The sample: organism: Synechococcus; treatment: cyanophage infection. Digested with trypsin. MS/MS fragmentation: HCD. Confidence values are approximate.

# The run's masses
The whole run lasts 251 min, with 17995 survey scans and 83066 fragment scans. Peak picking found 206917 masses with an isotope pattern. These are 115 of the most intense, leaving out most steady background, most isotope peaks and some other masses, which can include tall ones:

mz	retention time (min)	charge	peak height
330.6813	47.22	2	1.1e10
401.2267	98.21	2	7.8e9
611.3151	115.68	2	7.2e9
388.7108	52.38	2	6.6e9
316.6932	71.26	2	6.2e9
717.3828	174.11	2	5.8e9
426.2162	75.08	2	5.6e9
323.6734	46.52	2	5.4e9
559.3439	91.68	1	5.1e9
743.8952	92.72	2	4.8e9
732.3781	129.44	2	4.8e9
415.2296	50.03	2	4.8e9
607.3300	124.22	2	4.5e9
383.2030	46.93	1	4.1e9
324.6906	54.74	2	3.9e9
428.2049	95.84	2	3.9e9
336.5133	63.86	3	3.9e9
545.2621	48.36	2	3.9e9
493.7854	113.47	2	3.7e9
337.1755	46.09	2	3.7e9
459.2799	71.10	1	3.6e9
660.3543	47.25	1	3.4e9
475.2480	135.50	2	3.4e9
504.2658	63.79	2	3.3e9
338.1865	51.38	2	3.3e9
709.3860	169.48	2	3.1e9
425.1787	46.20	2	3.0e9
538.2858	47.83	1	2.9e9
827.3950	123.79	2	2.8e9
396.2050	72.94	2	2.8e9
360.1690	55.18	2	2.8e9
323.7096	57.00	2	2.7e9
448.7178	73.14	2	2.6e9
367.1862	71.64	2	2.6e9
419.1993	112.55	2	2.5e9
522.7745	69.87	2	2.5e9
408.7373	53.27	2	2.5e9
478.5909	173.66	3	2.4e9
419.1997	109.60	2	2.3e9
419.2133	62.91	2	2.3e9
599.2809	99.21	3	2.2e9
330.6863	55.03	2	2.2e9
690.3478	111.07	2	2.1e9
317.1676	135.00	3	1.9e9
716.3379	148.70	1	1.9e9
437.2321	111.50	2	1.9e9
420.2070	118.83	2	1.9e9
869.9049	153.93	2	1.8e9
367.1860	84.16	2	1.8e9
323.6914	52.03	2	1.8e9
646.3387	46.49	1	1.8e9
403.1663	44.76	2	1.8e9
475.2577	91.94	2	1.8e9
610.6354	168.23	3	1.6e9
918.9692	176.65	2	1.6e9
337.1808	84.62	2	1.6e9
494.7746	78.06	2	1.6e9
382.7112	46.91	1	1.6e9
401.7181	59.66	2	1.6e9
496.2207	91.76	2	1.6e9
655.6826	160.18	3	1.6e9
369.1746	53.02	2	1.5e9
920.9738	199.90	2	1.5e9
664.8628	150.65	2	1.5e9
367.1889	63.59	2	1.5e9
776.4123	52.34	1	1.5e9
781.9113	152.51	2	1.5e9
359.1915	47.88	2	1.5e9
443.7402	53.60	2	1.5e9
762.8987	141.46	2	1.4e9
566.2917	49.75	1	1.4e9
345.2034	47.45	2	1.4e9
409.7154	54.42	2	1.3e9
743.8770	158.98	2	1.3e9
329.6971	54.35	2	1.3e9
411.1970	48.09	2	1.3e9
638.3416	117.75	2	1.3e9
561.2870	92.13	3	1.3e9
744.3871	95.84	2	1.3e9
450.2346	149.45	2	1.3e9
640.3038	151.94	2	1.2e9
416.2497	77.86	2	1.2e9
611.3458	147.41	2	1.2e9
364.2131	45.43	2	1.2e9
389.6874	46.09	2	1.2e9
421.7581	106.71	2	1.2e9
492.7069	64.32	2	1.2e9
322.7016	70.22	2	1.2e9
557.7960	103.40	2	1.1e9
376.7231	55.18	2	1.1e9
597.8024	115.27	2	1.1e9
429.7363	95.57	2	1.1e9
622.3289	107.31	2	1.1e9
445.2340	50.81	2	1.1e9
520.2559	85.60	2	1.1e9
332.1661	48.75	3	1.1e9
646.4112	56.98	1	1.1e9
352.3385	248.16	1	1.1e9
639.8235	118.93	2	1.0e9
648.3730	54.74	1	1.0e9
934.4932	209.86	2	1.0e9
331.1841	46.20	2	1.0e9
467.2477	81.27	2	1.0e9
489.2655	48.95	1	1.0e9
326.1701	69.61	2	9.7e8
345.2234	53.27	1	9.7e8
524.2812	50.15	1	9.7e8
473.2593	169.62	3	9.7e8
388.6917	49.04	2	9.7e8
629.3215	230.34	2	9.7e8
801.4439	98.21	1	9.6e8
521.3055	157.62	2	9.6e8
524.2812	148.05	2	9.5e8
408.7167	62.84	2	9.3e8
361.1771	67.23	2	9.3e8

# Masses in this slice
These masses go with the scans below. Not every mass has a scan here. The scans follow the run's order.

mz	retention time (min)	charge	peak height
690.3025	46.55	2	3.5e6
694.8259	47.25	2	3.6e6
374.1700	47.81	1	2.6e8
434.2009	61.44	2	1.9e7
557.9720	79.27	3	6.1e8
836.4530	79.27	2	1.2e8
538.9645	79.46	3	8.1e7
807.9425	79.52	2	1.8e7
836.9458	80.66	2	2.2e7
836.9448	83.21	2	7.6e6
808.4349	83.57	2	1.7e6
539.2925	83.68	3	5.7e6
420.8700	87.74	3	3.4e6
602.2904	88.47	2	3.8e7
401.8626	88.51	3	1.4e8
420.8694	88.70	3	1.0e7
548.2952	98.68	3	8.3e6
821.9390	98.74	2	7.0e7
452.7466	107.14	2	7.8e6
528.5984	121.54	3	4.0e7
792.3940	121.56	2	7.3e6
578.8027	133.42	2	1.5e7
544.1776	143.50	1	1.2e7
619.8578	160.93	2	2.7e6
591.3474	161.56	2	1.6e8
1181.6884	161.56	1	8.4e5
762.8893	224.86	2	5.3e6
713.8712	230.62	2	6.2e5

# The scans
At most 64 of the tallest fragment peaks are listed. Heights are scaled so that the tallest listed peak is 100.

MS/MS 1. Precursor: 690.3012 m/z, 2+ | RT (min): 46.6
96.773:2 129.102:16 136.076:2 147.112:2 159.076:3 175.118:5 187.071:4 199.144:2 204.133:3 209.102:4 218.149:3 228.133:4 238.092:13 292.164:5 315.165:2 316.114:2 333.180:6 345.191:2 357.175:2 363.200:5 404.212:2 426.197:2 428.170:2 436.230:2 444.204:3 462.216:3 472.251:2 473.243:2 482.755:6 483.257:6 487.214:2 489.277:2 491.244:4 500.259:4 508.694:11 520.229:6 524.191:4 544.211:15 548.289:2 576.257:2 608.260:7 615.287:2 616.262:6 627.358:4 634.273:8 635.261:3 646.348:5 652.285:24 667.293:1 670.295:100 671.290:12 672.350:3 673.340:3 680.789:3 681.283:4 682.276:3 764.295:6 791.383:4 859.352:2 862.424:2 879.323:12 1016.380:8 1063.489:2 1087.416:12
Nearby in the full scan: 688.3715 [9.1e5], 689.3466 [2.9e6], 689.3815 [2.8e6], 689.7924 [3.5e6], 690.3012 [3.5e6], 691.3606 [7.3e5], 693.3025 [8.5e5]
Fragment annotation: 175.12 y(1); 520.23 y(4); 764.30 y(6); 879.32 y(7); 1016.38 y(8); 508.69 y(8)^2; 1087.42 y(9); 544.21 y(9)^2; 608.26 y(10)^2; 292.16 b(2); 363.20 b(3); 500.26 b(4); 615.29 b(5); 859.35 b(7); 345.19 b(3)-H2O; 680.79 prec-H2O^2; 681.28 prec-NH3^2; 136.08 immonium Y
Top hit: YKAHDEDNAC(cam)R selected as M+1
Match probability: 0.90

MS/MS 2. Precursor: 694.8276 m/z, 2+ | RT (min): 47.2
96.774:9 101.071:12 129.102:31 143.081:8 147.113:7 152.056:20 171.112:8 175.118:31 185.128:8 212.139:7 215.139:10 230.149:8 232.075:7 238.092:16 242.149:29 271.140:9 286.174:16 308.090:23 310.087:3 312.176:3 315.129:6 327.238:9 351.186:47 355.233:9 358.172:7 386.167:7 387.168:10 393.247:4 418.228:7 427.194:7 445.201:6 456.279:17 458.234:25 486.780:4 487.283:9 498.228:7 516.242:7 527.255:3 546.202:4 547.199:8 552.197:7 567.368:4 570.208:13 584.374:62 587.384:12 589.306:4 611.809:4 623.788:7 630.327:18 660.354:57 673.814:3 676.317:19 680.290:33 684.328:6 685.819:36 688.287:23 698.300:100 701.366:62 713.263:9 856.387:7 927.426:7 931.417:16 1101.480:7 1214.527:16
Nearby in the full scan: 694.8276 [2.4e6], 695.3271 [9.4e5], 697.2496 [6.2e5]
Fragment annotation: 175.12 y(1); 458.23 y(4); 701.37 y(6); 623.79 y(12)^2; 143.08 b(2); 271.14 b(3); 358.17 b(4); 445.20 b(5); 516.24 b(6); 688.29 b(8); 931.42 b(10); 1214.53 b(13); 856.39 y(8)-NH3; 927.43 y(9)-NH3; 1101.48 y(11)-NH3; 427.19 b(5)-H2O; 498.23 b(6)-H2O; 685.82 prec-H2O^2; 101.07 immonium Q
Top hit: AAQSSAGDSRPGER
Match probability: 0.99

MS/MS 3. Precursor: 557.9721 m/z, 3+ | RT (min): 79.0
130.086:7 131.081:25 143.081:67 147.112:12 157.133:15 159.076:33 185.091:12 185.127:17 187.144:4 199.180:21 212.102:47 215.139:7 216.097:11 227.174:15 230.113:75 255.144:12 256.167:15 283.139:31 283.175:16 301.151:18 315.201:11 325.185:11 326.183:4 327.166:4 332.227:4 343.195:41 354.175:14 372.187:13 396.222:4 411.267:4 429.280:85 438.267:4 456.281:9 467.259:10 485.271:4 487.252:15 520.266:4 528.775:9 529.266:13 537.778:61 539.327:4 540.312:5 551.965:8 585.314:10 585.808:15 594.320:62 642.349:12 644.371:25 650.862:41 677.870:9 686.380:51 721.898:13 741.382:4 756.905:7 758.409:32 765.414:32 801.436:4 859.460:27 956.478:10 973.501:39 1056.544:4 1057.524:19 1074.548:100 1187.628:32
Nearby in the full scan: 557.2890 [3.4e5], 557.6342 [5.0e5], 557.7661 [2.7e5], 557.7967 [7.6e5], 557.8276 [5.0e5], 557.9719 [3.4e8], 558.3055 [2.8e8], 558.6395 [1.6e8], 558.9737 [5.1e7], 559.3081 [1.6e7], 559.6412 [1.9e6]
Fragment annotation: 147.11 y(1); 332.23 y(2); 429.28 y(3); 644.37 y(5); 758.41 y(6); 859.46 y(7); 973.50 y(8); 487.25 y(8)^2; 1074.55 y(9); 537.78 y(9)^2; 1187.63 y(10); 594.32 y(10)^2; 650.86 y(11)^2; 686.38 y(12)^2; 721.90 y(13)^2; 765.41 y(14)^2; 143.08 b(2); 230.11 b(3); 301.15 b(4); 372.19 b(5); 485.27 b(6); 130.09 y(1)-NH3; 315.20 y(2)-NH3; 411.27 y(3)-H2O; 539.33 y(4)-H2O; 540.31 y(4)-NH3; 741.38 y(6)-NH3; 956.48 y(8)-NH3; 1056.54 y(9)-H2O; 1057.52 y(9)-NH3; 528.78 y(9)-H2O^2; 529.27 y(9)-NH3^2; 585.31 y(10)-H2O^2; 585.81 y(10)-NH3^2; 642.35 y(11)-NH3^2; 677.87 y(12)-NH3^2; 756.91 y(14)-NH3^2; 212.10 b(3)-H2O; 283.14 b(4)-H2O; 354.18 b(5)-H2O; 467.26 b(6)-H2O; 551.97 prec-H2O^3; 131.08 int. AS-CO; 157.13 int. AL-CO; 159.08 int. AS; 185.13 int. AL; 187.14 int. IT-CO; 199.18 int. LI-CO; 215.14 int. IT; 216.10 int. TN; 227.17 int. LI; 256.17 int. AAL; 283.18 int. PK(cam); 343.20 int. SAAL
Top hit: AASAALITNTNSQPK(cam)K
Match probability: 0.90

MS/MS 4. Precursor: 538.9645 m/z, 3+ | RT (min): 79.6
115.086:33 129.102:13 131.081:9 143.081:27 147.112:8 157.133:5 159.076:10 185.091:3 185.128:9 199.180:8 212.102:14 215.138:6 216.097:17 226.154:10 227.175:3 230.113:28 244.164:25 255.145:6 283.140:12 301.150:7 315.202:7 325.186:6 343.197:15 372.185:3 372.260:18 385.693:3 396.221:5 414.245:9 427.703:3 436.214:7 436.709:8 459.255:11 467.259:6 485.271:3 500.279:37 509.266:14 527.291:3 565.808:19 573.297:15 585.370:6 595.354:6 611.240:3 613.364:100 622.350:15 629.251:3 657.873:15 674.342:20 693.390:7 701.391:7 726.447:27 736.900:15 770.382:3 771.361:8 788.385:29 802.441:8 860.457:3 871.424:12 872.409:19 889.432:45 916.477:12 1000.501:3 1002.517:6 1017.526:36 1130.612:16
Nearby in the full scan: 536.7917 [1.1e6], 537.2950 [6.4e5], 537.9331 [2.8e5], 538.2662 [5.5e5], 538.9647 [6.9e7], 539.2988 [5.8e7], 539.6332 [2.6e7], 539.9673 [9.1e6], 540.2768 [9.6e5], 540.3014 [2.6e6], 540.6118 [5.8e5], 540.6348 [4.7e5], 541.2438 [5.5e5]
Relative to scan 3, the neutral mass is about 57.02 Da lighter. Recurring here: that scan's b(2), b(3), b(4), b(5), b(6) and y(1). Moved by the same mass: that scan's y(3) to 372.26, y(6) to 701.39, y(7) to 802.44, y(8) to 916.48, y(9) to 1017.53.
Fragment annotation: 147.11 y(1); 372.26 y(3); 701.39 y(6); 802.44 y(7); 916.48 y(8); 1017.53 y(9); 509.27 y(9)^2; 1130.61 y(10); 565.81 y(10)^2; 622.35 y(11)^2; 657.87 y(12)^2; 693.39 y(13)^2; 736.90 y(14)^2; 143.08 b(2); 230.11 b(3); 301.15 b(4); 372.19 b(5); 485.27 b(6); 129.10 y(1)-H2O; 1000.50 y(9)-NH3; 212.10 b(3)-H2O; 283.14 b(4)-H2O; 467.26 b(6)-H2O; 115.09 a(2); 343.20 int. SAAL
Top hit: AASAALITNTNSQPKK
Match probability: 0.95

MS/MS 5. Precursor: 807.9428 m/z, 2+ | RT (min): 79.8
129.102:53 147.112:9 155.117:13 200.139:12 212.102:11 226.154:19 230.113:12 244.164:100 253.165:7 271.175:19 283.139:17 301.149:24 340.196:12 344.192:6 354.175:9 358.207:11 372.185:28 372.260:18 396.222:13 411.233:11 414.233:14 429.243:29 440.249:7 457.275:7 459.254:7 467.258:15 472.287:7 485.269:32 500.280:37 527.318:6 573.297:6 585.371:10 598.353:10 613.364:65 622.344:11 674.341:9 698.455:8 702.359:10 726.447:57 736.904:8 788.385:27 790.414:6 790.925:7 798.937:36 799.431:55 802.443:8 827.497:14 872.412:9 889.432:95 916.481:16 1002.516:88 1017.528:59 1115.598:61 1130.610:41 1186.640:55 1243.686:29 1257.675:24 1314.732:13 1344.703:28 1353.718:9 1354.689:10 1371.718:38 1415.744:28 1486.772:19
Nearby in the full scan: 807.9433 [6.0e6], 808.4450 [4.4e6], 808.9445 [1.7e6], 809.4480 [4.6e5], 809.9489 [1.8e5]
The same neutral mass as scan 4, at another charge and at about the same time. Recurring here: that scan's b(6), y(1), y(3), y(7), y(8), y(9), y(10) and y(14)^2.
Fragment annotation: 147.11 y(1); 372.26 y(3); 802.44 y(7); 916.48 y(8); 1017.53 y(9); 1130.61 y(10); 1243.69 y(11); 1314.73 y(12); 736.90 y(14)^2; 230.11 b(3); 301.15 b(4); 372.19 b(5); 485.27 b(6); 598.35 b(7); 129.10 y(1)-H2O; 212.10 b(3)-H2O; 283.14 b(4)-H2O; 354.18 b(5)-H2O; 467.26 b(6)-H2O; 344.19 a(5); 457.28 a(6); 798.94 prec-H2O^2; 799.43 prec-NH3^2
Top hit: AASAALITNTNSQPKK
Match probability: 0.55
Could also be: AASAALITNTNSQKPK, 0.40

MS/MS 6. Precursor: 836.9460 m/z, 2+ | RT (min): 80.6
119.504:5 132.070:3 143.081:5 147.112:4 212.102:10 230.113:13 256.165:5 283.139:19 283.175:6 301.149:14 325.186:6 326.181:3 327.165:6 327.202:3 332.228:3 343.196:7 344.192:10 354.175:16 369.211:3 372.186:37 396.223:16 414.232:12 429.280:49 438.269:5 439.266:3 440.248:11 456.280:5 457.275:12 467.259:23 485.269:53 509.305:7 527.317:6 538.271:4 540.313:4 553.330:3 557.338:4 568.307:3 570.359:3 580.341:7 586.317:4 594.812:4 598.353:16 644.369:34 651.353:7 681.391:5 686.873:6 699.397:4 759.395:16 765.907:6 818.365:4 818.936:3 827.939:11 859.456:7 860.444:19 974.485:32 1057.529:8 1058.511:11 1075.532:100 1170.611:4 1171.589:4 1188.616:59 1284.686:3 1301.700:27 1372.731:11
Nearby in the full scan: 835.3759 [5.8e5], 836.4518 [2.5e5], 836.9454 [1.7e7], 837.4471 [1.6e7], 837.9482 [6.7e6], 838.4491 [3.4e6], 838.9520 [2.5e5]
Compared with scan 3, this peptide measures about 0.98 Da heavier. Shared peaks include scan 3's b(2), b(3), b(4), b(5), b(6) and y(1). Moved by the same mass, divided by the ion's charge: that scan's y(6) to 759.40, y(7) to 860.44, y(8) to 974.49, y(9) to 1075.53, y(9)^2 to 538.27.
Fragment annotation: 147.11 y(1); 759.40 y(6); 860.44 y(7); 974.49 y(8); 1075.53 y(9); 538.27 y(9)^2; 1188.62 y(10); 594.81 y(10)^2; 1301.70 y(11); 651.35 y(11)^2; 1372.73 y(12); 686.87 y(12)^2; 765.91 y(14)^2; 143.08 b(2); 230.11 b(3); 301.15 b(4); 372.19 b(5); 485.27 b(6); 598.35 b(7); 699.40 b(8); 540.31 y(4)-H2O; 1057.53 y(9)-H2O; 1058.51 y(9)-NH3; 1170.61 y(10)-H2O; 1171.59 y(10)-NH3; 212.10 b(3)-H2O; 283.14 b(4)-H2O; 354.18 b(5)-H2O; 467.26 b(6)-H2O; 580.34 b(7)-H2O; 681.39 b(8)-H2O; 344.19 a(5); 457.28 a(6); 570.36 a(7); 827.94 prec-H2O^2; 256.17 int. AAL; 343.20 int. SAAL
Top hit: AASAALITNTNSQPK(cm)K
Match probability: 0.70

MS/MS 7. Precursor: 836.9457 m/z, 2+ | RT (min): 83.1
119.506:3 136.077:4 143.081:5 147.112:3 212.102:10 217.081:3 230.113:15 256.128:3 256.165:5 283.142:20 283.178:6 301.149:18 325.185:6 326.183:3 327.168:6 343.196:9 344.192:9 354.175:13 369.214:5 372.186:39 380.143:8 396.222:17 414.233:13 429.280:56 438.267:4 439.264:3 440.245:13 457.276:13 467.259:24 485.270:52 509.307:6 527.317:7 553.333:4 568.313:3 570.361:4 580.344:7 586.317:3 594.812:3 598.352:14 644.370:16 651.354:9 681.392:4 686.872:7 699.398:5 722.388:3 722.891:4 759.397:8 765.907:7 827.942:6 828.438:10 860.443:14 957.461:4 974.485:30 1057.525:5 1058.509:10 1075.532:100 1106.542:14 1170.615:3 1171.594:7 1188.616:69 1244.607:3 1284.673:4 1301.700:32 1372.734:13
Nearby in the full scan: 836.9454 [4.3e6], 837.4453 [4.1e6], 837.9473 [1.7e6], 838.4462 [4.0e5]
Against scan 3, this peptide measures about 0.98 Da heavier. Shared peaks include that scan's b(2), b(3), b(4), b(5), b(6) and y(1). Shifted by that mass: that scan's y(6) to 759.40, y(7) to 860.44, y(8) to 974.49, y(9) to 1075.53, y(10) to 1188.62.
Fragment annotation: 147.11 y(1); 759.40 y(6); 860.44 y(7); 974.49 y(8); 1075.53 y(9); 1188.62 y(10); 594.81 y(10)^2; 1301.70 y(11); 651.35 y(11)^2; 1372.73 y(12); 686.87 y(12)^2; 722.39 y(13)^2; 765.91 y(14)^2; 143.08 b(2); 230.11 b(3); 301.15 b(4); 372.19 b(5); 485.27 b(6); 598.35 b(7); 699.40 b(8); 957.46 y(8)-NH3; 1057.53 y(9)-H2O; 1058.51 y(9)-NH3; 1170.62 y(10)-H2O; 1171.59 y(10)-NH3; 1284.67 y(11)-NH3; 212.10 b(3)-H2O; 283.14 b(4)-H2O; 354.18 b(5)-H2O; 467.26 b(6)-H2O; 580.34 b(7)-H2O; 681.39 b(8)-H2O; 344.19 a(5); 457.28 a(6); 570.36 a(7); 827.94 prec-H2O^2; 828.44 prec-NH3^2; 256.17 int. AAL; 343.20 int. SAAL; 722.89 y(13)^2 M+1
Top hit: AASAALITNTNSQPK(cm)K
Match probability: 0.70

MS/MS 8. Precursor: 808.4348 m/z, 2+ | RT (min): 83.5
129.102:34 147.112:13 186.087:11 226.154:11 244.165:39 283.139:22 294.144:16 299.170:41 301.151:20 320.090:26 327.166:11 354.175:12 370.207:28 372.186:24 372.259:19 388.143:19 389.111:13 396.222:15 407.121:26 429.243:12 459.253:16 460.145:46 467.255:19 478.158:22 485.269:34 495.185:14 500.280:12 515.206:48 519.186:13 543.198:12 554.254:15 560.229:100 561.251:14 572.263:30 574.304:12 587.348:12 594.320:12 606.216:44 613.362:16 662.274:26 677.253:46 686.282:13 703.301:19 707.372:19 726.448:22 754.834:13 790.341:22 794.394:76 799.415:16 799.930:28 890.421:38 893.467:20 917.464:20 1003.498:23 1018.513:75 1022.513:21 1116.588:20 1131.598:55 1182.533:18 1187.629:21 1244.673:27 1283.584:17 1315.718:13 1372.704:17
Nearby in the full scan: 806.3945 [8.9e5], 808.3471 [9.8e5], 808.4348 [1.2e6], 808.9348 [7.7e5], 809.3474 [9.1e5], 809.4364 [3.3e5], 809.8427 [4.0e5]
Fragment annotation: 147.11 y(1); 244.17 y(2); 372.26 y(3); 587.35 y(5); 917.46 y(8); 1018.51 y(9); 1131.60 y(10); 1244.67 y(11); 1315.72 y(12); 301.15 b(4); 372.19 b(5); 485.27 b(6); 1372.70 b(14); 129.10 y(1)-H2O; 226.15 y(2)-H2O; 283.14 b(4)-H2O; 354.18 b(5)-H2O; 467.26 b(6)-H2O
Top hit: AASAALITNTN(deam)SQKPK
Match probability: 0.35
Could also be: AASAALITNTN(deam)SQPKK, 0.30; AASAALITN(deam)TNSQPKK, 0.10

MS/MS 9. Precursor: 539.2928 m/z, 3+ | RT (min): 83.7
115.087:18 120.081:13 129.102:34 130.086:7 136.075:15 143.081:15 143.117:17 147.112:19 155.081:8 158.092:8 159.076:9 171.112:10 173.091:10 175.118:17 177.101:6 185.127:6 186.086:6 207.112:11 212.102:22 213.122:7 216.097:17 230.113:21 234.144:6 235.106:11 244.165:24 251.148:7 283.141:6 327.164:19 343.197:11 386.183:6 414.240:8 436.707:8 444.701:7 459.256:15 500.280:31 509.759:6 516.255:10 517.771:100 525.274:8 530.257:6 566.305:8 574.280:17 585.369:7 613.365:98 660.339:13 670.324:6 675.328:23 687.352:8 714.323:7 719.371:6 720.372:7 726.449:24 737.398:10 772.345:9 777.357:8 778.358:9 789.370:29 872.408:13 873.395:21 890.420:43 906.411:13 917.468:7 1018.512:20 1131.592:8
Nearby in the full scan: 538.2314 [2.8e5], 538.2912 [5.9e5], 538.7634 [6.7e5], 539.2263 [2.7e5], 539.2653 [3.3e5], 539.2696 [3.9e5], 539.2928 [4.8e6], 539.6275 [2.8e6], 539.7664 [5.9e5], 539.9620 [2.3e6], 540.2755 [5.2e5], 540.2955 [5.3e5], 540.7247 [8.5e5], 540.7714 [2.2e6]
Fragment annotation: 147.11 y(1); 917.47 y(8); 1018.51 y(9); 509.76 y(9)^2; 1131.59 y(10); 566.31 y(10)^2; 737.40 y(14)^2; 143.08 b(2); 230.11 b(3); 129.10 y(1)-H2O; 130.09 y(1)-NH3; 212.10 b(3)-H2O; 283.14 b(4)-H2O; 115.09 a(2)
Top hit: AASAALITN(deam)TNSQPKK
Match probability: 0.45
Could also be: AASAALITNTN(deam)SQPKK, 0.35; AASAALITNTNSQ(deam)PKK, 0.05

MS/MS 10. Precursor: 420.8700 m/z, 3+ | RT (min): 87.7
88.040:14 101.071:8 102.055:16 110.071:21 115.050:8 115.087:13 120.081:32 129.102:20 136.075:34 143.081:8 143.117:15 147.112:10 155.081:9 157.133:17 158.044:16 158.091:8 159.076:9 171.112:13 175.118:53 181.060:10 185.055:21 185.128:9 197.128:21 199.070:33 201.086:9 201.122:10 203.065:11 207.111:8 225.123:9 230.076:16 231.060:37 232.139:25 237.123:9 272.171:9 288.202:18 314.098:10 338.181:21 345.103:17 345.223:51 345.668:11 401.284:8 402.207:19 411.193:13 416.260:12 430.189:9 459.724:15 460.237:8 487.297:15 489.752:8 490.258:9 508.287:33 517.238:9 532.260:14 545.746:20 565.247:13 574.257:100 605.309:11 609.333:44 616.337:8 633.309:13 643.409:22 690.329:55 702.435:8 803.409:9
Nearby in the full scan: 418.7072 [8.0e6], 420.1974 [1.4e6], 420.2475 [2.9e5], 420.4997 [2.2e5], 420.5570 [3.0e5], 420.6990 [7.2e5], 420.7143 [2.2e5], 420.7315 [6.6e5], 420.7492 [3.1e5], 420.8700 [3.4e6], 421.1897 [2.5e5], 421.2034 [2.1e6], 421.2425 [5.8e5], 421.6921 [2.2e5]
Fragment annotation: 175.12 y(1); 338.18 y(2); 532.26 y(3); 633.31 y(4); 690.33 y(5); 345.67 y(5)^2; 803.41 y(6); 402.21 y(6)^2; 459.72 y(7)^2; 517.24 y(8)^2; 545.75 y(9)^2; 574.26 y(10)^2; 171.11 b(2); 158.09 y(1)-NH3; 565.25 y(10)-H2O^2; 143.12 a(2); 230.08 int. GGD; 345.10 int. GGDD; 88.04 immonium D; 110.07 immonium H; 136.08 immonium Y
Top hit: IGGDDLGTH(cam)YR
Match probability: 0.90

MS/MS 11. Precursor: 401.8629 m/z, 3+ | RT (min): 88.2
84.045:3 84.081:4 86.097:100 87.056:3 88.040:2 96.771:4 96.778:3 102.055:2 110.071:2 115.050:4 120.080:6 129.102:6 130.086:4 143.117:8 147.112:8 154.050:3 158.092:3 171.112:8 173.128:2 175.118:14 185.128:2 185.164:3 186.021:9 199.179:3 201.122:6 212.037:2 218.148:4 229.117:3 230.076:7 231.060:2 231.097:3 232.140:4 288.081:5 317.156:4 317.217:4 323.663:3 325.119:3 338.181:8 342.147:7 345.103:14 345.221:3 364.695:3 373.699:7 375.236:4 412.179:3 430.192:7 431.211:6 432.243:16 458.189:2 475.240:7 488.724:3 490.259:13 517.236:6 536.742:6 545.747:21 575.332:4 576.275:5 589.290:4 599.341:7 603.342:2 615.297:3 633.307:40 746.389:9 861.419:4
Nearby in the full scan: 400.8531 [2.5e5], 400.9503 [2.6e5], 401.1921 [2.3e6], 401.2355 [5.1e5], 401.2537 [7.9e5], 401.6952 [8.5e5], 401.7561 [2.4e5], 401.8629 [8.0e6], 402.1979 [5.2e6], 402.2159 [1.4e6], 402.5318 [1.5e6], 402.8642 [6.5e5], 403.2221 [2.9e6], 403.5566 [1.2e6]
Against scan 10, this peptide measures about 57.02 Da lighter. The peaks in common include scan 10's b(2), y(1) and y(2). Moved by the same mass, divided by the ion's charge: scan 10's y(3) to 475.24, y(5) to 633.31, y(5)^2 to 317.16, y(6) to 746.39, y(6)^2 to 373.70.
Fragment annotation: 175.12 y(1); 338.18 y(2); 475.24 y(3); 633.31 y(5); 317.16 y(5)^2; 746.39 y(6); 373.70 y(6)^2; 861.42 y(7); 431.21 y(7)^2; 488.72 y(8)^2; 517.24 y(9)^2; 545.75 y(10)^2; 171.11 b(2); 458.19 b(5); 158.09 y(1)-NH3; 615.30 y(5)-H2O; 364.70 y(6)-H2O^2; 536.74 y(10)-H2O^2; 143.12 a(2); 430.19 a(5); 87.06 int. GG-CO; 115.05 int. GG; 201.12 int. DL-CO; 229.12 int. DL; 230.08 int. GGD; 231.06 int. DD; 288.08 int. GDD; 345.10 int. GGDD; 86.10 immonium L/I; 88.04 immonium D; 110.07 immonium H
Top hit: IGGDDLGTHYR
Match probability: 0.99

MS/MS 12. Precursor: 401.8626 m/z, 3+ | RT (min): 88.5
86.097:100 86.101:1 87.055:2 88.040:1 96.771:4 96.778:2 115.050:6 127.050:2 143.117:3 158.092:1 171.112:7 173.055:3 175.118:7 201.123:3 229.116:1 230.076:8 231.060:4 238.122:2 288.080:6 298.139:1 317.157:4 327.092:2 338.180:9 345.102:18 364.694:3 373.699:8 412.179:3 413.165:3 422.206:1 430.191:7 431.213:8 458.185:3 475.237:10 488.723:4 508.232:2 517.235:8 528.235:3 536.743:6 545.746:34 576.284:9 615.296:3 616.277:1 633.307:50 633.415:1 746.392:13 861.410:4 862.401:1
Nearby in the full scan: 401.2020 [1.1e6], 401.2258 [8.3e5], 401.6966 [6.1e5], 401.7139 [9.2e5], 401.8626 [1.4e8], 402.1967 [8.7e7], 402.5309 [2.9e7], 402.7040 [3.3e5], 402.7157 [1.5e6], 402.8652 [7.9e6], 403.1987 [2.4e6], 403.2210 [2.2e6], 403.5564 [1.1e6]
Same precursor as scan 11 and at about the same time. Recurring here: that scan's y(5)^2, y(6), y(6)^2, y(7), y(7)^2, y(8)^2, y(9)^2 and y(10)^2.
Fragment annotation: 175.12 y(1); 338.18 y(2); 475.24 y(3); 238.12 y(3)^2; 576.28 y(4); 633.31 y(5); 317.16 y(5)^2; 746.39 y(6); 373.70 y(6)^2; 861.41 y(7); 431.21 y(7)^2; 488.72 y(8)^2; 517.24 y(9)^2; 545.75 y(10)^2; 171.11 b(2); 458.19 b(5); 158.09 y(1)-NH3; 615.30 y(5)-H2O; 616.28 y(5)-NH3; 364.69 y(6)-H2O^2; 422.21 y(7)-H2O^2; 508.23 y(9)-H2O^2; 536.74 y(10)-H2O^2; 143.12 a(2); 430.19 a(5); 87.06 int. GG-CO; 115.05 int. GG; 173.06 int. GD; 201.12 int. DL-CO; 229.12 int. DL; 230.08 int. GGD; 231.06 int. DD; 288.08 int. GDD; 345.10 int. GGDD; 86.10 immonium L/I; 88.04 immonium D
Top hit: IGGDDLGTHYR
Match probability: 0.99

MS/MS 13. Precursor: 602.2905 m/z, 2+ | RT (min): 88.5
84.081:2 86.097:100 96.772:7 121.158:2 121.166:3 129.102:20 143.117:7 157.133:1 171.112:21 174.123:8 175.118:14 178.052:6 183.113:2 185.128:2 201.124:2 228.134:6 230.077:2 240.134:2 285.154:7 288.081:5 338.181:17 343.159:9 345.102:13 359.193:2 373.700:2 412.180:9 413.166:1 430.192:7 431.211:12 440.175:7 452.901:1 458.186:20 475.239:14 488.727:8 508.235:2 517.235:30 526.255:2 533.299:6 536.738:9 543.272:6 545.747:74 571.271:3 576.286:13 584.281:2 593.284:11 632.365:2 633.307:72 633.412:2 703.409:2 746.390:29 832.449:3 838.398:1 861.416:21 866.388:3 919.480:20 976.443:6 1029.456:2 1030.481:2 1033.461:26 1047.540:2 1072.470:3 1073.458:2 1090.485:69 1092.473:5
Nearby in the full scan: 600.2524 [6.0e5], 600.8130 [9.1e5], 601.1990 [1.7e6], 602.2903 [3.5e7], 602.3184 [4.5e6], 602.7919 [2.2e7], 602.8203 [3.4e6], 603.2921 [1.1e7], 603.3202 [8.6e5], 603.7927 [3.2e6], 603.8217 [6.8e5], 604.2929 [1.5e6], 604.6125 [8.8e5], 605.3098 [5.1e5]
The same neutral mass as scan 11, in a different charge state and at about the same time. Recurring here: that scan's y(5), y(6), y(6)^2, y(7), y(7)^2, y(8)^2, y(9)^2 and y(10)^2.
Fragment annotation: 175.12 y(1); 338.18 y(2); 475.24 y(3); 576.29 y(4); 633.31 y(5); 746.39 y(6); 373.70 y(6)^2; 861.42 y(7); 431.21 y(7)^2; 976.44 y(8); 488.73 y(8)^2; 1033.46 y(9); 517.24 y(9)^2; 1090.49 y(10); 545.75 y(10)^2; 171.11 b(2); 228.13 b(3); 343.16 b(4); 458.19 b(5); 571.27 b(6); 866.39 b(9); 1029.46 b(10); 508.24 y(9)-H2O^2; 1072.47 y(10)-H2O; 1073.46 y(10)-NH3; 536.74 y(10)-H2O^2; 440.18 b(5)-H2O; 143.12 a(2); 430.19 a(5); 543.27 a(6); 838.40 a(9); 593.28 prec-H2O^2; 230.08 int. GGD; 288.08 int. GDD; 345.10 int. GGDD; 86.10 immonium L/I
Top hit: IGGDDLGTHYR
Match probability: 0.99

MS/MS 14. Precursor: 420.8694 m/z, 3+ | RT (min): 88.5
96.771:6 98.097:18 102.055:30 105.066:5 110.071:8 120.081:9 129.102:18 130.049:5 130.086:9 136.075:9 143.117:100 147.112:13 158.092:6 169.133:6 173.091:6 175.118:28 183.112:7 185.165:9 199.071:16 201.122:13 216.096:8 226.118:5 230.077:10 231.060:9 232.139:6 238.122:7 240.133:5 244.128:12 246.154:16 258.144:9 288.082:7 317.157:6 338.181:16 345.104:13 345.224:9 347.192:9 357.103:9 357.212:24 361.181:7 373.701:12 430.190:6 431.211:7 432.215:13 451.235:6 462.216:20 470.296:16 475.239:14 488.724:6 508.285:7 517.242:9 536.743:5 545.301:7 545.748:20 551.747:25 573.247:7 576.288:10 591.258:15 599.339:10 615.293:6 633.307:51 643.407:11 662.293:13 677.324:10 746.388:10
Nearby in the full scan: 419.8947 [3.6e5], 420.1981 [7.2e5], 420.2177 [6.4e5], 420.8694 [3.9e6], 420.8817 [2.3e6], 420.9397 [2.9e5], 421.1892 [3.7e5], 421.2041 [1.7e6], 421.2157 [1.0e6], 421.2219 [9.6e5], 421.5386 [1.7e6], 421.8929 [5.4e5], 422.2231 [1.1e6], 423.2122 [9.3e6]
Against scan 11, the neutral mass is about 57.02 Da heavier. The peaks in common include scan 11's y(5), y(5)^2, y(6), y(6)^2, y(7)^2, y(8)^2, y(9)^2 and y(10)^2.
Fragment annotation: 175.12 y(1); 338.18 y(2); 475.24 y(3); 238.12 y(3)^2; 576.29 y(4); 633.31 y(5); 317.16 y(5)^2; 746.39 y(6); 373.70 y(6)^2; 431.21 y(7)^2; 488.72 y(8)^2; 517.24 y(9)^2; 545.75 y(10)^2; 462.22 b(9)^2; 158.09 y(1)-NH3; 615.29 y(5)-H2O; 536.74 y(10)-H2O^2; 143.12 a(1); 230.08 int. GGD; 231.06 int. DD; 288.08 int. GDD; 345.10 int. GGDD; 110.07 immonium H; 136.08 immonium Y
Top hit: (cam)-IGGDDLGTHYR
Match probability: 0.90

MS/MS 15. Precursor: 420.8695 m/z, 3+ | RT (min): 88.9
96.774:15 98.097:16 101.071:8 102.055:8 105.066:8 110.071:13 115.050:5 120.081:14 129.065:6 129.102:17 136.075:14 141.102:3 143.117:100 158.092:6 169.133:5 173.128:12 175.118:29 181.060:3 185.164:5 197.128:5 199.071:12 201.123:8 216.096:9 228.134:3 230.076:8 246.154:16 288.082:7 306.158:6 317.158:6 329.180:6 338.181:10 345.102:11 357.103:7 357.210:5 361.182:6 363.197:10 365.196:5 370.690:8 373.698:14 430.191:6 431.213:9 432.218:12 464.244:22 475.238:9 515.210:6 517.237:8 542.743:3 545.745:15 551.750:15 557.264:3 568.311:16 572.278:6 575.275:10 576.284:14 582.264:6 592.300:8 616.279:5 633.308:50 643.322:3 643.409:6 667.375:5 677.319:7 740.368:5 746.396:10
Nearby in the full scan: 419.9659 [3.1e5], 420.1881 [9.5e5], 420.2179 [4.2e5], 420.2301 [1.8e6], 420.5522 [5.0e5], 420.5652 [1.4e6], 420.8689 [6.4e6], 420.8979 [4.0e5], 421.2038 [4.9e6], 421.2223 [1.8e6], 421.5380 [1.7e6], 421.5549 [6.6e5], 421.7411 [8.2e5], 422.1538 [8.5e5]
The same precursor as scan 14 and at about the same time. The peaks in common include scan 14's y(4), y(5), y(5)^2, y(6), y(6)^2, y(7)^2, y(9)^2 and y(10)^2.
Fragment annotation: 175.12 y(1); 338.18 y(2); 475.24 y(3); 576.28 y(4); 633.31 y(5); 317.16 y(5)^2; 746.40 y(6); 373.70 y(6)^2; 431.21 y(7)^2; 517.24 y(9)^2; 545.75 y(10)^2; 228.13 b(2); 515.21 b(5); 158.09 y(1)-NH3; 616.28 y(5)-NH3; 143.12 a(1); 115.05 int. GG; 230.08 int. GGD; 288.08 int. GDD; 345.10 int. GGDD; 110.07 immonium H; 136.08 immonium Y
Top hit: (cam)-IGGDDLGTHYR
Match probability: 0.70

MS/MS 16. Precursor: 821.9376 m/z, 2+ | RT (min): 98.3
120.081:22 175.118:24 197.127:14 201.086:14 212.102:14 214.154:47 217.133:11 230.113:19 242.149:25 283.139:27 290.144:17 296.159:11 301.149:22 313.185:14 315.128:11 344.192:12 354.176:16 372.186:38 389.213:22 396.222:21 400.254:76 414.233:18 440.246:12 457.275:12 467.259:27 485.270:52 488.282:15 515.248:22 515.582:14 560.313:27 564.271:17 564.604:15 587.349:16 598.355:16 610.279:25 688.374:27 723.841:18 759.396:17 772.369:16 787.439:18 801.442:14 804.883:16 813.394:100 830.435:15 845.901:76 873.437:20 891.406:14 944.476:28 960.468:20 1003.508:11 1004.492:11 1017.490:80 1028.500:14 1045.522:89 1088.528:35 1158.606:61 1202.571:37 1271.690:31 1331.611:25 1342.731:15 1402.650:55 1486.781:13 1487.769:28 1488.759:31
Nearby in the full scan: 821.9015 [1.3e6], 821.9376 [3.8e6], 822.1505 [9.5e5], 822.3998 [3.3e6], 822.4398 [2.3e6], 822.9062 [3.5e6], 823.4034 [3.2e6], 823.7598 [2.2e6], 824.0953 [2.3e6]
Compared with scan 4, the neutral mass is about 27.99 Da heavier. The peaks in common include scan 4's b(3), b(4), b(5) and b(6). Moved by the same mass: that scan's y(3) to 400.25, y(7) to 830.44, y(8) to 944.48, y(9) to 1045.52, y(10) to 1158.61.
Fragment annotation: 400.25 y(3); 830.44 y(7); 944.48 y(8); 1045.52 y(9); 1158.61 y(10); 1271.69 y(11); 1342.73 y(12); 230.11 b(3); 301.15 b(4); 372.19 b(5); 485.27 b(6); 598.36 b(7); 1028.50 y(9)-NH3; 212.10 b(3)-H2O; 283.14 b(4)-H2O; 354.18 b(5)-H2O; 467.26 b(6)-H2O; 344.19 a(5); 457.28 a(6)
Top hit: AASAALITNTNSQPK(fo)K
Match probability: 0.75
Could also be: AASAALITNTNSQPKK(fo), 0.10

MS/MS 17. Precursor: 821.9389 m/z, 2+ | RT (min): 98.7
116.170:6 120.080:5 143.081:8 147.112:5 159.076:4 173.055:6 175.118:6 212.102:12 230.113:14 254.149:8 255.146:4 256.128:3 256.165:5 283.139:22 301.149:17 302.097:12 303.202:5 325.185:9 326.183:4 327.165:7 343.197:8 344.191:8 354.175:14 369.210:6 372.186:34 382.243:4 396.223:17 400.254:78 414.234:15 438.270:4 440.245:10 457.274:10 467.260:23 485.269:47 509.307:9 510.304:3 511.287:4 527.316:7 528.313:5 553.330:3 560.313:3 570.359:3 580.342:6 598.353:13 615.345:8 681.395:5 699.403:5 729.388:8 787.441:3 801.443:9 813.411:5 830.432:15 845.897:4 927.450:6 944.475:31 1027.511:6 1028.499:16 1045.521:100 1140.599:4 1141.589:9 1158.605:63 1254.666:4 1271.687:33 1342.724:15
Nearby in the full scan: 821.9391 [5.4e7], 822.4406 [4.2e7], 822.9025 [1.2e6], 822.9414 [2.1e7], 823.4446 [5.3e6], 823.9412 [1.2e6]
Compared with scan 4, this peptide measures about 27.99 Da heavier. Shared peaks include that scan's b(2), b(3), b(4), b(5), b(6) and y(1). Shifted by that mass: scan 4's y(3) to 400.25, y(6) to 729.39, y(7) to 830.43, y(8) to 944.48, y(9) to 1045.52.
Fragment annotation: 147.11 y(1); 303.20 y(2); 400.25 y(3); 528.31 y(4); 615.35 y(5); 729.39 y(6); 830.43 y(7); 944.48 y(8); 1045.52 y(9); 1158.61 y(10); 1271.69 y(11); 1342.72 y(12); 143.08 b(2); 230.11 b(3); 301.15 b(4); 372.19 b(5); 485.27 b(6); 598.35 b(7); 699.40 b(8); 382.24 y(3)-H2O; 510.30 y(4)-H2O; 511.29 y(4)-NH3; 813.41 y(7)-NH3; 927.45 y(8)-NH3; 1027.51 y(9)-H2O; 1028.50 y(9)-NH3; 1140.60 y(10)-H2O; 1141.59 y(10)-NH3; 1254.67 y(11)-NH3; 212.10 b(3)-H2O; 283.14 b(4)-H2O; 354.18 b(5)-H2O; 467.26 b(6)-H2O; 580.34 b(7)-H2O; 681.40 b(8)-H2O; 344.19 a(5); 457.27 a(6); 570.36 a(7); 159.08 int. AS; 254.15 int. PK(fo); 256.17 int. AAL; 343.20 int. SAAL
Top hit: AASAALITNTNSQPK(fo)K
Match probability: 0.90

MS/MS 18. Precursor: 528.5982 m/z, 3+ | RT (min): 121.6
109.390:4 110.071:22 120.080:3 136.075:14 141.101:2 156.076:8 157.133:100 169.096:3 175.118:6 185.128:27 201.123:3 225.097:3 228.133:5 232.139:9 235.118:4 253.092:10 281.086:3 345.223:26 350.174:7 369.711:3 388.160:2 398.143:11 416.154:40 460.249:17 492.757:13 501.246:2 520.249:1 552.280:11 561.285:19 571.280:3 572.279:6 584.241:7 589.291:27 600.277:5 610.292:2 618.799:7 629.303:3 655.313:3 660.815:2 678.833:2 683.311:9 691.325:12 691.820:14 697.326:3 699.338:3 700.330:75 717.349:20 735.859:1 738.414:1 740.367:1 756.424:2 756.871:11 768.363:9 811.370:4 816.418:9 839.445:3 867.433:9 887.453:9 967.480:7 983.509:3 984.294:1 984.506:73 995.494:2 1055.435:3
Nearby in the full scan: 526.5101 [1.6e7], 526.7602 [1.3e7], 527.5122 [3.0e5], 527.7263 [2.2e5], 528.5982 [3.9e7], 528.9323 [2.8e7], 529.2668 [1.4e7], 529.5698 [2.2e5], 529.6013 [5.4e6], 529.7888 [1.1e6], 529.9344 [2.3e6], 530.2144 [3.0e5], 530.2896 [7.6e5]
Fragment annotation: 175.12 y(1); 738.41 y(6); 369.71 y(6)^2; 983.51 y(9); 572.28 y(10)^2; 629.30 y(11)^2; 678.83 y(12)^2; 735.86 y(13)^2; 228.13 b(2); 584.24 b(5)-NH3; 110.07 immonium H
Top hit: INVNC(cam)GSTHLEALR
Match probability: 0.90

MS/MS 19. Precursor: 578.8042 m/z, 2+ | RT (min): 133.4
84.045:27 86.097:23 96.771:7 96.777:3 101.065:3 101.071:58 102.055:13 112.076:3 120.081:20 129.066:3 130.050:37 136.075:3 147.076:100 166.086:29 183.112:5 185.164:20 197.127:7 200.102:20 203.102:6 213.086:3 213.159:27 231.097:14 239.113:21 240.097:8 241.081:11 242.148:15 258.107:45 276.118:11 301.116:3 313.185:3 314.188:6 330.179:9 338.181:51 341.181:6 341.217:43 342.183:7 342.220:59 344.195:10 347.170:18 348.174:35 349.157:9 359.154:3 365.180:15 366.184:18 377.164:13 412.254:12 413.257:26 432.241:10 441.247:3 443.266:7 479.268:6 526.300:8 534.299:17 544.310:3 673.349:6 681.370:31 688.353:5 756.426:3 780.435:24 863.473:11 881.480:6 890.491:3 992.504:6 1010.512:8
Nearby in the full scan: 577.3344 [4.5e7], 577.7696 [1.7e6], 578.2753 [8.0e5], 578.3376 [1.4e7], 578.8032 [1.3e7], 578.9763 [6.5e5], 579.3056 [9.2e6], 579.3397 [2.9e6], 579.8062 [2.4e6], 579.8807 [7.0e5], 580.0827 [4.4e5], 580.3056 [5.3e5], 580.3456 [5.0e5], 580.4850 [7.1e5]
Fragment annotation: 147.08 y(1); 276.12 y(2); 377.16 y(3); 239.11 b(2); 338.18 b(3); 534.30 b(5); 681.37 b(6); 780.44 b(7); 881.48 b(8); 441.25 b(8)^2; 1010.51 b(9); 129.07 y(1)-H2O; 130.05 y(1)-NH3; 258.11 y(2)-H2O; 359.15 y(3)-H2O; 863.47 b(8)-H2O; 432.24 b(8)-H2O^2; 992.50 b(9)-H2O; 344.20 int. PVF; 443.27 int. VPVF; 544.31 int. PVFVT; 673.35 int. PVFVTE; 84.05 immonium E-H2O; 101.07 immonium Q; 102.06 immonium E; 120.08 immonium F
Top hit: THVPVFVTEQ
Match probability: 0.99

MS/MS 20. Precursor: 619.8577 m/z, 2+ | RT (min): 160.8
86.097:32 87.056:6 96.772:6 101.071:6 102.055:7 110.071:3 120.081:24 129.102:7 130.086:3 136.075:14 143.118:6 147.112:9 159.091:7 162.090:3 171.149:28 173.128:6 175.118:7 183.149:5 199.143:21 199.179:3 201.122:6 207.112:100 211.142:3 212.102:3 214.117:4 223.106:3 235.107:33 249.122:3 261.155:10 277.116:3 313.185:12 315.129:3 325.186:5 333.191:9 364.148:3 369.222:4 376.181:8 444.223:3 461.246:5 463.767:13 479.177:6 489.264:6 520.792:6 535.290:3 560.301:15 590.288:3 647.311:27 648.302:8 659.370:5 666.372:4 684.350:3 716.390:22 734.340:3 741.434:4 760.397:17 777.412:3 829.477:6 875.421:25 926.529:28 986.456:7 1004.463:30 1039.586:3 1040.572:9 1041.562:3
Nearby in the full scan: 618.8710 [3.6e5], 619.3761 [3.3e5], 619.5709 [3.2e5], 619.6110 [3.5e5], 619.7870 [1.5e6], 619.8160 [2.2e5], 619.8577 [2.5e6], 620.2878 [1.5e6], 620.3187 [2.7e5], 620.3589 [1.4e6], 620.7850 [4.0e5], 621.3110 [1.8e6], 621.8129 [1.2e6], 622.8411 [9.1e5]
Fragment annotation: 147.11 y(1); 376.18 y(3); 489.26 y(4); 560.30 y(5); 659.37 y(6); 716.39 y(7); 829.48 y(8); 926.53 y(9); 463.77 y(9)^2; 1040.57 y(10); 520.79 y(10)^2; 199.14 b(2); 313.19 b(3); 129.10 y(1)-H2O; 130.09 y(1)-NH3; 171.15 a(2); 325.19 int. NPL; 86.10 immonium L/I; 87.06 immonium N
Top hit: VVNPLGVAID(cam)GK
Match probability: 0.35

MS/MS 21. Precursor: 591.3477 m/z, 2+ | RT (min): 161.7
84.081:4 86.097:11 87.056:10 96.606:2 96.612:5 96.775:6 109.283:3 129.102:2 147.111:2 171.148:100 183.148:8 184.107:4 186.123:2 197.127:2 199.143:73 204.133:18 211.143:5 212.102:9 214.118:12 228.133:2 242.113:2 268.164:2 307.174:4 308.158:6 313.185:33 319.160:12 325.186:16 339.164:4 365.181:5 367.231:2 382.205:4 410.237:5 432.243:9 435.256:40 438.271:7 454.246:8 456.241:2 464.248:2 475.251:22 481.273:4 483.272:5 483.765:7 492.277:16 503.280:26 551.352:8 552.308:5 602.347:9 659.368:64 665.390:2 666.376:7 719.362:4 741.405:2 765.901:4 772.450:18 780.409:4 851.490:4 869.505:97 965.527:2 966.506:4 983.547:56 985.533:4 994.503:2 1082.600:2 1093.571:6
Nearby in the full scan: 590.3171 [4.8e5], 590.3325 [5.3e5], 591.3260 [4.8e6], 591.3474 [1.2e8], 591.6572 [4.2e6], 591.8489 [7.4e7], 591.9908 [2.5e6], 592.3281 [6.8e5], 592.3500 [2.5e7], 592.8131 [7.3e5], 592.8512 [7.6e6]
Fragment annotation: 147.11 y(1); 204.13 y(2); 319.16 y(3); 432.24 y(4); 503.28 y(5); 602.35 y(6); 659.37 y(7); 772.45 y(8); 869.51 y(9); 435.26 y(9)^2; 983.55 y(10); 492.28 y(10)^2; 199.14 b(2); 313.19 b(3); 410.24 b(4); 129.10 y(1)-H2O; 186.12 y(2)-H2O; 851.49 y(9)-H2O; 965.53 y(10)-H2O; 483.27 y(10)-H2O^2; 483.77 y(10)-NH3^2; 171.15 a(2); 183.15 int. PL-CO; 184.11 int. NP-CO; 211.14 int. PL; 212.10 int. NP; 214.12 int. VN; 228.13 int. GVA; 268.16 int. PLG; 325.19 int. NPL; 367.23 int. PLGV; 382.21 int. NPLG; 438.27 int. PLGVA; 551.35 int. PLGVAI; 84.08 immonium K-NH3; 86.10 immonium L/I; 87.06 immonium N
Top hit: VVNPLGVAIDGK
Match probability: 0.99

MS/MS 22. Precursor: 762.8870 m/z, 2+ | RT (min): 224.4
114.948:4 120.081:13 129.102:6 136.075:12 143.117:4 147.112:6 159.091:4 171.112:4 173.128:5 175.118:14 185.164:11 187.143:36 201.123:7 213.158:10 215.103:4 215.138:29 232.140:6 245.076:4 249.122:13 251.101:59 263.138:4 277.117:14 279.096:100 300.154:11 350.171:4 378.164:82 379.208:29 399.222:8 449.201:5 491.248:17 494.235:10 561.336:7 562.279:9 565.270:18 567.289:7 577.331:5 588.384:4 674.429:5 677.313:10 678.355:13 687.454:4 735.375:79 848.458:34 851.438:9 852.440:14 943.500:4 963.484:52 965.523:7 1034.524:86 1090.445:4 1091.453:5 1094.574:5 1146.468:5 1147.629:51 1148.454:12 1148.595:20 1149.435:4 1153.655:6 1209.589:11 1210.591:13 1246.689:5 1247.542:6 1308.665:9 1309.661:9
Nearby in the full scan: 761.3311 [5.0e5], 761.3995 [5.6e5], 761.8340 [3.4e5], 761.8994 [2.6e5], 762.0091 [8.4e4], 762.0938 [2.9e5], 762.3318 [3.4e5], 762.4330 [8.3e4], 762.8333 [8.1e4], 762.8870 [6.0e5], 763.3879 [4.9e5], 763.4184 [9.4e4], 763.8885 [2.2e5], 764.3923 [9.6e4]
Fragment annotation: 175.12 y(1); 232.14 y(2); 379.21 y(3); 494.24 y(4); 565.27 y(5); 678.36 y(6); 735.38 y(7); 848.46 y(8); 963.48 y(9); 1034.52 y(10); 279.10 b(2); 378.16 b(3); 491.25 b(4); 677.31 b(6); 251.10 a(2); 350.17 a(3); 143.12 int. IG-CO; 171.11 int. IG; 185.16 int. VI-CO; 213.16 int. VI; 263.14 int. YV; 300.15 int. IAD; 399.22 int. VIAD; 120.08 immonium F; 136.08 immonium Y
Top hit: DYVIADIGLADFGR
Match probability: 0.99

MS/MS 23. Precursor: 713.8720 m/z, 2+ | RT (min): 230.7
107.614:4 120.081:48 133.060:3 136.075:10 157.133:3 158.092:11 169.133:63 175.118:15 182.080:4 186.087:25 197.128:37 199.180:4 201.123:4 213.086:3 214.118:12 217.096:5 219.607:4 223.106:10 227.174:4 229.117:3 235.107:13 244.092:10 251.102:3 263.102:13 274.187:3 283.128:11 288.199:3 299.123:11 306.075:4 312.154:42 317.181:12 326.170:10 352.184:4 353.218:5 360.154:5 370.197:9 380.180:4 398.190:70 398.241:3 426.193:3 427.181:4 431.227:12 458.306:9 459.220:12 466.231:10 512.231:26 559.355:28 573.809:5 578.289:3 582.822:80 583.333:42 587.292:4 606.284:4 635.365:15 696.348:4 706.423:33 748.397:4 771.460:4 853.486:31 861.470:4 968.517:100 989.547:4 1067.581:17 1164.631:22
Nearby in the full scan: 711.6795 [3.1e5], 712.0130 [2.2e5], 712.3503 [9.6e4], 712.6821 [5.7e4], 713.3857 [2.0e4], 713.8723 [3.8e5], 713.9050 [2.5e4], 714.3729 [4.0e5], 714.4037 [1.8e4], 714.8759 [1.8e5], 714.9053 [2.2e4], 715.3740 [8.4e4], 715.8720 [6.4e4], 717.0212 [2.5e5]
Fragment annotation: 175.12 y(1); 274.19 y(2); 458.31 y(4); 559.36 y(5); 706.42 y(6); 853.49 y(7); 968.52 y(8); 1067.58 y(9); 1164.63 y(10); 582.82 y(10)^2; 263.10 b(2); 360.15 b(3); 459.22 b(4); 158.09 y(1)-NH3; 235.11 a(2); 431.23 a(4); 169.13 int. PV-CO; 197.13 int. PV; 213.09 int. DP; 312.15 int. DPV; 427.18 int. DPVD; 120.08 immonium F
Top hit: FDPVDFFTALVR
Match probability: 0.99

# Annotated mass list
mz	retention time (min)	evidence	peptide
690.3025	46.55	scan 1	YKAHDEDNAC(cam)R selected as M+1
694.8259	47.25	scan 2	AAQSSAGDSRPGER
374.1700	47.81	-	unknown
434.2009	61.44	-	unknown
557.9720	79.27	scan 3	AASAALITNTNSQPK(cam)K
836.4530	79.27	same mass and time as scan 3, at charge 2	AASAALITNTNSQPK(cam)K
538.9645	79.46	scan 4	AASAALITNTNSQPKK
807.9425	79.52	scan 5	AASAALITNTNSQPKK (uncertain)
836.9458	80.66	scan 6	AASAALITNTNSQPK(cm)K (uncertain)
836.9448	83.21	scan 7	AASAALITNTNSQPK(cm)K (uncertain)
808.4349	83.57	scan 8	AASAALITNTN(deam)SQKPK (only a guess)
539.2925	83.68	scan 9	AASAALITN(deam)TNSQPKK (site uncertain)
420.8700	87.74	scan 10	IGGDDLGTH(cam)YR
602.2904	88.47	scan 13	IGGDDLGTHYR
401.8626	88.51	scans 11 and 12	IGGDDLGTHYR
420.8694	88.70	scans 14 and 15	(cam)-IGGDDLGTHYR
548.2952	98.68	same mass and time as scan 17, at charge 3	AASAALITNTNSQPK(fo)K
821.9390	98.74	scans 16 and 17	AASAALITNTNSQPK(fo)K
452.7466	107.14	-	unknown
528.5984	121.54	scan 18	INVNC(cam)GSTHLEALR
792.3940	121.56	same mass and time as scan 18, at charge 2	INVNC(cam)GSTHLEALR
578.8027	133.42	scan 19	THVPVFVTEQ
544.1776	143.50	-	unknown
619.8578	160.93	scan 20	VVNPLGVAID(cam)GK (only a guess)
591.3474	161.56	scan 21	VVNPLGVAIDGK
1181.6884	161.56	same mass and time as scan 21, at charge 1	VVNPLGVAIDGK
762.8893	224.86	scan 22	DYVIADIGLADFGR
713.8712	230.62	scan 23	FDPVDFFTALVR